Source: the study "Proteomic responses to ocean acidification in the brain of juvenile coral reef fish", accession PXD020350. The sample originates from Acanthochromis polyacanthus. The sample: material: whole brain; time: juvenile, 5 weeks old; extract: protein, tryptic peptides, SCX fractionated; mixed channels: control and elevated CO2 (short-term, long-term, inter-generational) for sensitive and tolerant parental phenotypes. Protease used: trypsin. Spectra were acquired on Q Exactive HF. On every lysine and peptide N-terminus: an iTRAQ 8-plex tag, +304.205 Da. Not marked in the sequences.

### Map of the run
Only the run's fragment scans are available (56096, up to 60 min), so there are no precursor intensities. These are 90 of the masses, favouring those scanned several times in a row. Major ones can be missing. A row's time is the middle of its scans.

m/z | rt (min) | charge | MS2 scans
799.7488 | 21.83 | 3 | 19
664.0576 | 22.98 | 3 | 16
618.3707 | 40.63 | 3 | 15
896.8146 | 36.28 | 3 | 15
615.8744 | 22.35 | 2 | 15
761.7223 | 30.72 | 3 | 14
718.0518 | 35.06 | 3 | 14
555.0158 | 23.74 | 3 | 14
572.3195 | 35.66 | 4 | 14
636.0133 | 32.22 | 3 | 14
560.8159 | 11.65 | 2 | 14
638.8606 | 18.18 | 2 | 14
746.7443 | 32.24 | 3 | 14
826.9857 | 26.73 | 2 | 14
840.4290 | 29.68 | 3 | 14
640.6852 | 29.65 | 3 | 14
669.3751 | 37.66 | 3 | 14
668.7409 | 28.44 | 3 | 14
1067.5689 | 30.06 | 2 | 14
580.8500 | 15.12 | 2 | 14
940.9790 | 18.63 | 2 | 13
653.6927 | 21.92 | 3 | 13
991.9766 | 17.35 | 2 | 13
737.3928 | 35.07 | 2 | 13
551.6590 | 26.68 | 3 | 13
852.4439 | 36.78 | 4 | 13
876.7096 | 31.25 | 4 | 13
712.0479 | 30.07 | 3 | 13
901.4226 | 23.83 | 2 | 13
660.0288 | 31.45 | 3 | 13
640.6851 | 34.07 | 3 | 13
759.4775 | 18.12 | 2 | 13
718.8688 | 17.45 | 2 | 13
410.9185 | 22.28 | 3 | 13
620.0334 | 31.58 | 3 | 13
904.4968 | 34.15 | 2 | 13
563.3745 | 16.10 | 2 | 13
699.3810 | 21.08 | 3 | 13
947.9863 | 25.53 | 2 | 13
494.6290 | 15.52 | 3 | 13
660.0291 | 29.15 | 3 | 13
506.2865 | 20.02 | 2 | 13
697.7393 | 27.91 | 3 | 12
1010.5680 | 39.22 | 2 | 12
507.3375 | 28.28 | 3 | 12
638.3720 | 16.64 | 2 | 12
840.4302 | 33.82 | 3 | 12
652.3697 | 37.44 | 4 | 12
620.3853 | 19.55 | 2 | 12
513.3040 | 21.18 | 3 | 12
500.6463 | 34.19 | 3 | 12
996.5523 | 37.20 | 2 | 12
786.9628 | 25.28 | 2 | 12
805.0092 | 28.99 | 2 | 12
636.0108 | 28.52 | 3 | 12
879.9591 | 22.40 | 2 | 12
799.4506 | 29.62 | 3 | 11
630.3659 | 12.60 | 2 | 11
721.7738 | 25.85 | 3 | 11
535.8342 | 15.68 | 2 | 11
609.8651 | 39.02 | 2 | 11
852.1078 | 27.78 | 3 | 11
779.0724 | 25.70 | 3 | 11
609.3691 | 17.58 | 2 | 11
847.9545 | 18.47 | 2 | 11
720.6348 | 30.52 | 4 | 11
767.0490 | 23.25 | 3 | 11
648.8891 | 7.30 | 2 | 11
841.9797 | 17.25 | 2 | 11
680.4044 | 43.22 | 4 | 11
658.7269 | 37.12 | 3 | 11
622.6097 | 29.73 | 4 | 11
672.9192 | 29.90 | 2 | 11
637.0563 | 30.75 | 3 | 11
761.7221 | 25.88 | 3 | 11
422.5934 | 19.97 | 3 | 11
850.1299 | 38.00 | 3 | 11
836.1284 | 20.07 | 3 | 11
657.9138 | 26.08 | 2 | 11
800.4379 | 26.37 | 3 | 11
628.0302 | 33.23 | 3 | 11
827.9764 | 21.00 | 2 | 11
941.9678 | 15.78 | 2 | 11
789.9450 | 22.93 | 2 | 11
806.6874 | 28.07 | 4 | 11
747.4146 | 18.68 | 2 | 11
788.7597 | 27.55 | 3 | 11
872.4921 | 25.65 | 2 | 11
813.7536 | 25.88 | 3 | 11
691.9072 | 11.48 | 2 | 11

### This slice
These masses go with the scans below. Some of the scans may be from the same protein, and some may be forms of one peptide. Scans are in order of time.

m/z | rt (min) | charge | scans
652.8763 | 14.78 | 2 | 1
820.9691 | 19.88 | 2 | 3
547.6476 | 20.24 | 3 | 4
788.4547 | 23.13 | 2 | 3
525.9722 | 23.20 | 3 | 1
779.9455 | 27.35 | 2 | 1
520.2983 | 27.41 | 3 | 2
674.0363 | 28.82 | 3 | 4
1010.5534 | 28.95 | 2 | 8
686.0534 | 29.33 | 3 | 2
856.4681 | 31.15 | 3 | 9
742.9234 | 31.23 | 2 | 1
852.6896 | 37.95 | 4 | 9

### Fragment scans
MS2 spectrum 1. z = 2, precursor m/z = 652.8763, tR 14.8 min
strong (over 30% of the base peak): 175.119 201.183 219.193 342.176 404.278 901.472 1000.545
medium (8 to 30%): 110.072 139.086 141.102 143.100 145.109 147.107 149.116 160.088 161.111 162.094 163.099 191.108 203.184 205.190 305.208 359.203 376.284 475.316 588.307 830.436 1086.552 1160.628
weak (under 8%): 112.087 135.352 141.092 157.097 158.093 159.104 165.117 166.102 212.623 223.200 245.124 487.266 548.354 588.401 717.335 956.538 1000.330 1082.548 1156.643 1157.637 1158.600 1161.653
Candidates:
1) VAIETQPSR (prob. 99%)
Annotation: 112.087 = R-NH3 immonium, 158.093 = y1-NH3, 175.119 = y1, 245.124 = y2-NH3, 342.176 = y3-NH3, 359.203 = y3, 376.284 = a1, 404.278 = b1, 475.316 = b2, 487.266 = y4, 588.307 = y5, 588.401 = b3, 830.436 = y7, 901.472 = y8

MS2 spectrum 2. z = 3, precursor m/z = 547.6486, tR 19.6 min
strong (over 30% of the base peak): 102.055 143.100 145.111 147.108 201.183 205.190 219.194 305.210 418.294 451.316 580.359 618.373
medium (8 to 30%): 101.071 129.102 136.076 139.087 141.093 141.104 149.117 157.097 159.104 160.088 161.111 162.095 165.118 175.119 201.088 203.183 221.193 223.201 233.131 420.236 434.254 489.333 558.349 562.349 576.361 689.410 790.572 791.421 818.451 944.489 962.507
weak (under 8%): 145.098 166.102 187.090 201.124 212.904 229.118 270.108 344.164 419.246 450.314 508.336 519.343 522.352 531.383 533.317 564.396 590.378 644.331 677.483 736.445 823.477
Candidates:
1) LAEAESGVEK (prob. 99%)
Annotation: 102.055 = E immonium, 305.210 = intact tag, 418.294 = b1, 451.316 = y1, 489.333 = b2, 562.349 = y2-H2O, 580.359 = y2, 590.378 = a3, 618.373 = b3, 689.410 = b4, 736.445 = y4, 818.451 = b5, 823.477 = y5, 944.489 = b7-H2O, 962.507 = b7

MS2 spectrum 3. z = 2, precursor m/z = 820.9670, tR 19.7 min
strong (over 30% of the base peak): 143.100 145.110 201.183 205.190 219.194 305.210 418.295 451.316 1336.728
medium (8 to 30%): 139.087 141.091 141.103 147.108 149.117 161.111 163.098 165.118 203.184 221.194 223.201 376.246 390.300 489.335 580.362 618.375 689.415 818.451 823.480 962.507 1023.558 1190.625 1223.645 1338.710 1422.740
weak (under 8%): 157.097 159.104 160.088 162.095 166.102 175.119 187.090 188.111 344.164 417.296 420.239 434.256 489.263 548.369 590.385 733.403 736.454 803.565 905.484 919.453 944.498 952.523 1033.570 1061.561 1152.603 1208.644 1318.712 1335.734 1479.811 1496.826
The same neutral mass as scan 2, in a different charge state and at about the same time. Shared peaks include scan 2's b3, b4, b5, b7, y1, y2, y4 and y5.
Candidates:
1) LAEAESGVEK (prob. 99%)
Annotation: 305.210 = intact tag, 390.300 = a1, 418.295 = b1, 451.316 = y1, 489.335 = b2, 580.362 = y2, 590.385 = a3, 618.375 = b3, 689.415 = b4, 736.454 = y4, 818.451 = b5, 823.480 = y5, 905.484 = b6, 944.498 = b7-H2O, 952.523 = y6, 962.507 = b7, 1023.558 = y7, 1061.561 = b8, 1152.603 = y8, 1190.625 = b9, 1223.645 = y9

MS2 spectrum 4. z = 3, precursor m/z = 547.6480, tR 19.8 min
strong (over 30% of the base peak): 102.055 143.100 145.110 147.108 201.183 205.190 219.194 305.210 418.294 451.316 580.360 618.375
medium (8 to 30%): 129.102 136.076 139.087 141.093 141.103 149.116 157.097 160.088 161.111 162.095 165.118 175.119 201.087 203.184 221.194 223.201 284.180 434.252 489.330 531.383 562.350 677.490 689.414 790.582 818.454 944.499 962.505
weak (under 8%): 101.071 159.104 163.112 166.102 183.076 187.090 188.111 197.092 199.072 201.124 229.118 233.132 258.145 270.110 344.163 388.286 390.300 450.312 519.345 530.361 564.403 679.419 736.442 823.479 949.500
The same precursor as scan 2 and at about the same time. Recurring here: that scan's b3, b4, b5, b7, y1, y2, y4 and y5.
Candidates:
1) LAEAESGVEK (prob. 99%)
Annotation: 102.055 = E immonium, 305.210 = intact tag, 390.300 = a1, 418.294 = b1, 451.316 = y1, 489.330 = b2, 562.350 = y2-H2O, 580.360 = y2, 618.375 = b3, 679.419 = y3, 689.414 = b4, 736.442 = y4, 818.454 = b5, 823.479 = y5, 944.499 = b7-H2O, 962.505 = b7

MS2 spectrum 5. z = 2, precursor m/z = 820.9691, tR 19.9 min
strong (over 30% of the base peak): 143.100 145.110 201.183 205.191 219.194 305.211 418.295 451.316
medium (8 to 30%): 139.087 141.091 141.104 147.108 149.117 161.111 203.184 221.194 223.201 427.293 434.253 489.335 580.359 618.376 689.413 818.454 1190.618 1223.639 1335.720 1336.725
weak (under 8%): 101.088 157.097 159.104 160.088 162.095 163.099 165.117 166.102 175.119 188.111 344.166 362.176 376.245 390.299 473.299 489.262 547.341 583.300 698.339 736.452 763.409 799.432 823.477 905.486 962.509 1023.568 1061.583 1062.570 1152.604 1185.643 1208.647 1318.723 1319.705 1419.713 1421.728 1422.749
The same neutral mass as scan 2, in a different charge state and at about the same time. Recurring here: that scan's b3, b4, b5, b7, y1, y2, y4 and y5.
Candidates:
1) LAEAESGVEK (prob. 99%)
Annotation: 305.211 = intact tag, 390.299 = a1, 418.295 = b1, 451.316 = y1, 489.335 = b2, 580.359 = y2, 618.376 = b3, 689.413 = b4, 736.452 = y4, 818.454 = b5, 823.477 = y5, 905.486 = b6, 962.509 = b7, 1023.568 = y7, 1061.583 = b8, 1152.604 = y8, 1190.618 = b9, 1223.639 = y9

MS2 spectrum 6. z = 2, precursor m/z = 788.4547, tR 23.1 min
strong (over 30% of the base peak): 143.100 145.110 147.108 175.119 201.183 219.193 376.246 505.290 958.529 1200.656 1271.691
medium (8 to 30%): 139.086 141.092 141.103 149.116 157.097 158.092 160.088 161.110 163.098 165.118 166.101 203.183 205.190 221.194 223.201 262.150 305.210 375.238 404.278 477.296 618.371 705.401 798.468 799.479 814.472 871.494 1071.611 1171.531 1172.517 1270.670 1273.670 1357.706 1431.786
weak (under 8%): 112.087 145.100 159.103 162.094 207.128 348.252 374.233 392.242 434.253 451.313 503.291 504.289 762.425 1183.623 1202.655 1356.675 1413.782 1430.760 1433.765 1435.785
Candidates:
1) AEISGPTLQISR (prob. 99%)
Annotation: 112.087 = R-NH3 immonium, 158.092 = y1-NH3, 175.119 = y1, 262.150 = y2, 305.210 = intact tag, 348.252 = a1, 375.238 = y3, 376.246 = b1, 477.296 = a2, 503.291 = y4, 505.290 = b2, 618.371 = b3, 705.401 = b4, 762.425 = b5, 814.472 = y7, 871.494 = y8, 958.529 = y9, 1071.611 = y10, 1183.623 = y11-NH3, 1200.656 = y11

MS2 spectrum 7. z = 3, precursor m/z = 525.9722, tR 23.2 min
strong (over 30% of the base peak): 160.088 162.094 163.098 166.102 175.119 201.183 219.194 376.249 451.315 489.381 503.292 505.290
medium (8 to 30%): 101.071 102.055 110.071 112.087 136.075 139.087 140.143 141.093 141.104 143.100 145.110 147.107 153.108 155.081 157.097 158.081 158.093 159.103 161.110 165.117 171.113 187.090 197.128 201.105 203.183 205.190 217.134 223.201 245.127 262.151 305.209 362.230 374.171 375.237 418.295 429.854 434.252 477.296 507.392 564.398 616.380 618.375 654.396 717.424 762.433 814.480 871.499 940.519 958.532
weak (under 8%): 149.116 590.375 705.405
The same neutral mass as scan 6, in a different charge state and at about the same time. Shared peaks include that scan's b5, y1, y2, y3, y4, y7, y8 and y9.
Candidates:
1) AEISGPTLQISR (prob. 99%)
Annotation: 101.071 = Q immonium, 102.055 = E immonium, 112.087 = R-NH3 immonium, 158.093 = y1-NH3, 175.119 = y1, 245.127 = y2-NH3, 262.151 = y2, 375.237 = y3, 376.249 = b1, 477.296 = a2, 503.292 = y4, 505.290 = b2, 590.375 = a3, 616.380 = y5, 618.375 = b3, 705.405 = b4, 717.424 = y6, 762.433 = b5, 814.480 = y7, 871.499 = y8, 940.519 = y9-H2O, 958.532 = y9

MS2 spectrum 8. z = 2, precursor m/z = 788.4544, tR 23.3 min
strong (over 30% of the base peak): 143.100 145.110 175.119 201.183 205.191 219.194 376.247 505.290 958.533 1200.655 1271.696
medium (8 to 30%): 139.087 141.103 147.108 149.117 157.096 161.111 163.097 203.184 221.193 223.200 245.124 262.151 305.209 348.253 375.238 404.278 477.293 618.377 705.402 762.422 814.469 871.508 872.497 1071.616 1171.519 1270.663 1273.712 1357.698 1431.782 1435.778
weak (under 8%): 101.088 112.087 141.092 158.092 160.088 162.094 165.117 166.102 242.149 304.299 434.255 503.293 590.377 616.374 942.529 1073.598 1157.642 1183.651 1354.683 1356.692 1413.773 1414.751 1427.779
Same neutral mass as scan 7, in a different charge state and at about the same time. The peaks in common include scan 7's y1, y2, y3, y4, y5, y7, y8 and y9.
Candidates:
1) AEISGPTLQISR (prob. 99%)
Annotation: 112.087 = R-NH3 immonium, 158.092 = y1-NH3, 175.119 = y1, 242.149 = internal LQ, 245.124 = y2-NH3, 262.151 = y2, 305.209 = intact tag, 348.253 = a1, 375.238 = y3, 376.247 = b1, 477.293 = a2, 503.293 = y4, 505.290 = b2, 590.377 = a3, 616.374 = y5, 618.377 = b3, 705.402 = b4, 762.422 = b5, 814.469 = y7, 871.508 = y8, 942.529 = b7-H2O, 958.533 = y9, 1071.616 = y10, 1073.598 = b8, 1183.651 = b9-H2O, 1200.655 = y11

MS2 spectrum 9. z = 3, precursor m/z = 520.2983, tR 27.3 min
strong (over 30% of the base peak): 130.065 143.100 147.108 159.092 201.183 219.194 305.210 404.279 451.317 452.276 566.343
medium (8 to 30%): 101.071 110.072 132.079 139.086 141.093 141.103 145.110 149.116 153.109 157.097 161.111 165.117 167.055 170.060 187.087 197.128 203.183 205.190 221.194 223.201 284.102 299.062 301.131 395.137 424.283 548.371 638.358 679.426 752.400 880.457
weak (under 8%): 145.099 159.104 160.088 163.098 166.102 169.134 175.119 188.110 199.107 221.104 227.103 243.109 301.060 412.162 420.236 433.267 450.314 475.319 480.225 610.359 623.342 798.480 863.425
Candidates:
1) FWNQLDK (prob. 99%)
Annotation: 101.071 = Q immonium, 159.092 = W immonium, 305.210 = intact tag, 424.283 = a1, 451.317 = y1, 452.276 = b1, 566.343 = y2, 610.359 = a2, 638.358 = b2, 679.426 = y3, 752.400 = b3, 863.425 = b4-NH3, 880.457 = b4

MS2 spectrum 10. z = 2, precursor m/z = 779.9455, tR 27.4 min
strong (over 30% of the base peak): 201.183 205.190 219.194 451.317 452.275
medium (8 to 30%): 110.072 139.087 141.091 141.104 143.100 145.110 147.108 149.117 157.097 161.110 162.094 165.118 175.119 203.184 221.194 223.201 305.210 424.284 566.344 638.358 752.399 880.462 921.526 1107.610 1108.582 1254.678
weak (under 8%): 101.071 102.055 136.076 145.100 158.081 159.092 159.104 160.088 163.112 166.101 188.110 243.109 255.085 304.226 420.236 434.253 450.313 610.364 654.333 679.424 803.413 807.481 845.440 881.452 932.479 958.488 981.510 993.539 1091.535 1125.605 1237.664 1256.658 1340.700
Same neutral mass as scan 9, in a different charge state and at about the same time. Recurring here: scan 9's b1, b2, b3, b4, y1, y2 and y3.
Candidates:
1) FWNQLDK (prob. 99%)
Annotation: 101.071 = Q immonium, 159.092 = W immonium, 305.210 = intact tag, 424.284 = a1, 451.317 = y1, 452.275 = b1, 566.344 = y2, 610.364 = a2, 638.358 = b2, 679.424 = y3, 752.399 = b3, 807.481 = y4, 880.462 = b4, 921.526 = y5, 993.539 = b5, 1091.535 = b6-NH3, 1107.610 = y6, 1108.582 = b6

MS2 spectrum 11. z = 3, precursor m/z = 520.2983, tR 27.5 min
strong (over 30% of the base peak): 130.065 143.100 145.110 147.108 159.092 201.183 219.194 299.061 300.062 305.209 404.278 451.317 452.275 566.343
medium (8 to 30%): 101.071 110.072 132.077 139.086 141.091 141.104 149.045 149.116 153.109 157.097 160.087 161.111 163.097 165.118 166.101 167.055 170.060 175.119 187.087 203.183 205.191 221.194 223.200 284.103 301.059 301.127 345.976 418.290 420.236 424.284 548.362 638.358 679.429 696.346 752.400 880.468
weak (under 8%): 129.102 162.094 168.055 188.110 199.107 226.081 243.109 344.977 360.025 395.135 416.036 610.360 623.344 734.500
Same precursor as scan 9 and at about the same time. Recurring here: that scan's b1, b2, b3, b4, y1, y2 and y3.
Candidates:
1) FWNQLDK (prob. 99%)
Annotation: 101.071 = Q immonium, 159.092 = W immonium, 305.209 = intact tag, 424.284 = a1, 451.317 = y1, 452.275 = b1, 566.343 = y2, 610.360 = a2, 638.358 = b2, 679.429 = y3, 752.400 = b3, 880.468 = b4

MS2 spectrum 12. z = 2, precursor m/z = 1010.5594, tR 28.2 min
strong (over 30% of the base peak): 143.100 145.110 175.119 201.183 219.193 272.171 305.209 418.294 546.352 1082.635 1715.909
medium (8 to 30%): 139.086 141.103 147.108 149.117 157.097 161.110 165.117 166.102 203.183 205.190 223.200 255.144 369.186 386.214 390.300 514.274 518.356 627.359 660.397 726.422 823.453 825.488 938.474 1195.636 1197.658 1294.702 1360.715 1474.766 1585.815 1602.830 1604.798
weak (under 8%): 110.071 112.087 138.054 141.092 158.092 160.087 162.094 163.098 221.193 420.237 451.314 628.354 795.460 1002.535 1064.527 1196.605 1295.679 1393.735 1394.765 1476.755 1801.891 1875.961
Candidates:
1) LQNYDGSIVVIQNPR (prob. 99%)
Annotation: 112.087 = R-NH3 immonium, 158.092 = y1-NH3, 175.119 = y1, 255.144 = y2-NH3, 272.171 = y2, 305.209 = intact tag, 369.186 = y3-NH3, 386.214 = y3, 390.300 = a1, 418.294 = b1, 514.274 = y4, 518.356 = a2, 546.352 = b2, 627.359 = y5, 660.397 = b3, 726.422 = y6, 823.453 = b4, 825.488 = y7, 938.474 = b5, 1064.527 = b7-H2O, 1082.635 = y10, 1195.636 = b8, 1197.658 = y11, 1294.702 = b9, 1360.715 = y12, 1393.735 = b10, 1474.766 = y13, 1585.815 = y14-NH3, 1602.830 = y14

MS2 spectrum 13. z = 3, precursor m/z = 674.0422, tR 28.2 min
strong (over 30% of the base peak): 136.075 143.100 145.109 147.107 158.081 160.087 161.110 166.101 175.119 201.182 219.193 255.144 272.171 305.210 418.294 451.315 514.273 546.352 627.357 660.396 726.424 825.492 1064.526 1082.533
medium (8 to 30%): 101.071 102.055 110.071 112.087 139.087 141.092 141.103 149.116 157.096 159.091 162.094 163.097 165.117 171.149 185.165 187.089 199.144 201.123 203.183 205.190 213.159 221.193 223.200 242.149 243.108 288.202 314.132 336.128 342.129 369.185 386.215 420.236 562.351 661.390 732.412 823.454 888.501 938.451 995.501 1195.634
Same neutral mass as scan 12, at another charge and at about the same time. Shared peaks include scan 12's b8, y1, y2, y3, y4, y5, y6 and y7.
Candidates:
1) LQNYDGSIVVIQNPR (prob. 99%)
Annotation: 101.071 = Q immonium, 112.087 = R-NH3 immonium, 136.075 = Y immonium, 171.149 = internal VV-CO, 175.119 = y1, 185.165 = internal IV-CO, 199.144 = internal VV, 201.123 = internal SI, 213.159 = internal IV, 242.149 = internal IQ, 243.108 = internal QN, 255.144 = y2-NH3, 272.171 = y2, 305.210 = intact tag, 369.185 = y3-NH3, 386.215 = y3, 418.294 = b1, 514.273 = y4, 546.352 = b2, 627.357 = y5, 660.396 = b3, 726.424 = y6, 823.454 = b4, 825.492 = y7, 995.501 = b6, 1064.526 = b7-H2O, 1082.533 = b7, 1195.634 = b8

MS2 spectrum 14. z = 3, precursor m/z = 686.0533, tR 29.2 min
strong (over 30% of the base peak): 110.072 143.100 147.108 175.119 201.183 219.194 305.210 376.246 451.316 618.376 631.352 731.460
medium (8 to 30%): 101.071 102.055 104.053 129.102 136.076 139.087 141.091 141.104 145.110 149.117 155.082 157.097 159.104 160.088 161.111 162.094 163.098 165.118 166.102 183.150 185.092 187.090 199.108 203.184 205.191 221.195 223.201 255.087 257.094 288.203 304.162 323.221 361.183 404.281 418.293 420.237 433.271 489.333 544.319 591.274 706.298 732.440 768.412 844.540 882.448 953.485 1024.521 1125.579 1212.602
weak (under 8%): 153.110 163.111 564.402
Candidates:
1) ALELISTAANHSNAAIR (prob. 99%)
Annotation: 102.055 = E immonium, 110.072 = H immonium, 175.119 = y1, 288.203 = y2, 305.210 = intact tag, 376.246 = b1, 489.333 = b2, 544.319 = y5, 618.376 = b3, 631.352 = y6, 731.460 = b4, 768.412 = y7, 844.540 = b5, 882.448 = y8, 953.485 = y9, 1024.521 = y10, 1125.579 = y11, 1212.602 = y12

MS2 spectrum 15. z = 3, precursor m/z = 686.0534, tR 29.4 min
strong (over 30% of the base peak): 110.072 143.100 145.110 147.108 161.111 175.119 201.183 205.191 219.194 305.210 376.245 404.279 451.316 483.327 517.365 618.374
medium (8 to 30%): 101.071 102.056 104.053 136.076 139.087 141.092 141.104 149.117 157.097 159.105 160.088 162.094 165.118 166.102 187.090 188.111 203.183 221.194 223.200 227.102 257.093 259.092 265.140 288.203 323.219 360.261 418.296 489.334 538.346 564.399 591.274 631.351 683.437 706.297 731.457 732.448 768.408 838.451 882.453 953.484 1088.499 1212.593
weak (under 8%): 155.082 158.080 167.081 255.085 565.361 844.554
Same precursor as scan 14 and at about the same time. Shared peaks include that scan's b5, y1, y2, y6, y7, y8, y9 and y12.
Candidates:
1) ALELISTAANHSNAAIR (prob. 99%)
Annotation: 102.056 = E immonium, 110.072 = H immonium, 175.119 = y1, 288.203 = y2, 305.210 = intact tag, 376.245 = b1, 489.334 = b2, 618.374 = b3, 631.351 = y6, 731.457 = b4, 768.408 = y7, 844.554 = b5, 882.453 = y8, 953.484 = y9, 1212.593 = y12

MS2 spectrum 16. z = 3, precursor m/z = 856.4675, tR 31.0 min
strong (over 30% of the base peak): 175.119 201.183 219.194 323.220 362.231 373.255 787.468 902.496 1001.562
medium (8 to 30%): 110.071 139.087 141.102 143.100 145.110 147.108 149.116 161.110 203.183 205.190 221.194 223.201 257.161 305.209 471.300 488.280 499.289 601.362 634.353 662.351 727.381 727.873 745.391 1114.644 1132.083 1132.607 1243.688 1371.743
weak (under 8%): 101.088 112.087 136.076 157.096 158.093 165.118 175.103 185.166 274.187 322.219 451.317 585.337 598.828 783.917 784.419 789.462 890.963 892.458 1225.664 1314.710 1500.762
Candidates: none found

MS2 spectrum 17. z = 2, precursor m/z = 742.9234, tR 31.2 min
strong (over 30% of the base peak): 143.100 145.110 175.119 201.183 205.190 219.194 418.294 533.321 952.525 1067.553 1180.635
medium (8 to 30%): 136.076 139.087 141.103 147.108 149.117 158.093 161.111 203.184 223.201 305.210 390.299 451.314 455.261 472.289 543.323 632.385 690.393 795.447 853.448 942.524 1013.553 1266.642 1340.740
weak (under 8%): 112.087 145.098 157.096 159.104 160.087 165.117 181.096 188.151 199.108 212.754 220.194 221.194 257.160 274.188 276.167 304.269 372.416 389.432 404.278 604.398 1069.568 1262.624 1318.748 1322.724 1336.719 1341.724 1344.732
Candidates:
1) LDVYFAPTVR (prob. 99%)
Annotation: 112.087 = R-NH3 immonium, 136.076 = Y immonium, 158.093 = y1-NH3, 175.119 = y1, 181.096 = internal PT-H2O, 199.108 = internal PT, 257.160 = y2-NH3, 274.188 = y2, 305.210 = intact tag, 390.299 = a1, 418.294 = b1, 455.261 = y4-NH3, 472.289 = y4, 533.321 = b2, 543.323 = y5, 604.398 = a3, 632.385 = b3, 690.393 = y6, 795.447 = b4, 853.448 = y7, 942.524 = b5, 952.525 = y8, 1013.553 = b6, 1067.553 = y9

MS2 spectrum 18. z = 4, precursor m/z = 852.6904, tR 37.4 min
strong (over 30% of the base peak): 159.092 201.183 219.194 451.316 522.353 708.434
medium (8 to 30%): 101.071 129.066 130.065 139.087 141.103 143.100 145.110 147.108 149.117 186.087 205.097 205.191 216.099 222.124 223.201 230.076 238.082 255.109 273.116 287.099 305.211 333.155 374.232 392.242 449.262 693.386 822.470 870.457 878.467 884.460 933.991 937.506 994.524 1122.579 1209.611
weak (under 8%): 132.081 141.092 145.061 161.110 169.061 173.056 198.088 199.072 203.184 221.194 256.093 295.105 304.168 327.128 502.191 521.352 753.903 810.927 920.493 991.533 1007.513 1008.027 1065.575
Candidates: no confident match

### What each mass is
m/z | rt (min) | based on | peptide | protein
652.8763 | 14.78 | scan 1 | VAIETQPSR | Microtubule-associated protein 6a (A0A3Q1EIN9)
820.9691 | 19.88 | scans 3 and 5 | LAEAESGVEK | Microtubule-associated protein 6a (A0A3Q1EIN9)
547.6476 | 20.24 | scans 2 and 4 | LAEAESGVEK | Microtubule-associated protein 6a (A0A3Q1EIN9)
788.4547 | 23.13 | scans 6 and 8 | AEISGPTLQISR | Cell adhesion molecule 4 (A0A3Q1FS69)
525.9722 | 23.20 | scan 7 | AEISGPTLQISR | Cell adhesion molecule 4 (A0A3Q1FS69)
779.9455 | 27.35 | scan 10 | FWNQLDK | Microtubule-associated protein 6a (A0A3Q1EIN9)
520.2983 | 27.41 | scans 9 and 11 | FWNQLDK | Microtubule-associated protein 6a (A0A3Q1EIN9)
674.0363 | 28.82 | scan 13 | LQNYDGSIVVIQNPR | Cell adhesion molecule 4 (A0A3Q1FS69)
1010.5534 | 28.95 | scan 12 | LQNYDGSIVVIQNPR | Cell adhesion molecule 4 (A0A3Q1FS69)
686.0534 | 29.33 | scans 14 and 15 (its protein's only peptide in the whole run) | ALELISTAANHSNAAIR | FYVE, RhoGEF and PH domain containing 3 (A0A3Q1HHR1) (rests on one peptide)
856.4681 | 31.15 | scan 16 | no label | -
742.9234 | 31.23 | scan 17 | LDVYFAPTVR | Cell adhesion molecule 4 (A0A3Q1FS69)
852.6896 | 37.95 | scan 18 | no label | -

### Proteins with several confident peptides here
- Scans 1, 2, 3, 4, 5, 9, 10 and 11: 3 peptides of Microtubule-associated protein 6a (A0A3Q1EIN9). These scans cover residues 15-21, 55-63 and 163-172 of its 463 residues.
- Scans 6, 7, 8, 12, 13 and 17: 3 peptides of Cell adhesion molecule 4 (A0A3Q1FS69). These scans cover residues 59-73, 230-239 and 281-292 of its 410 residues.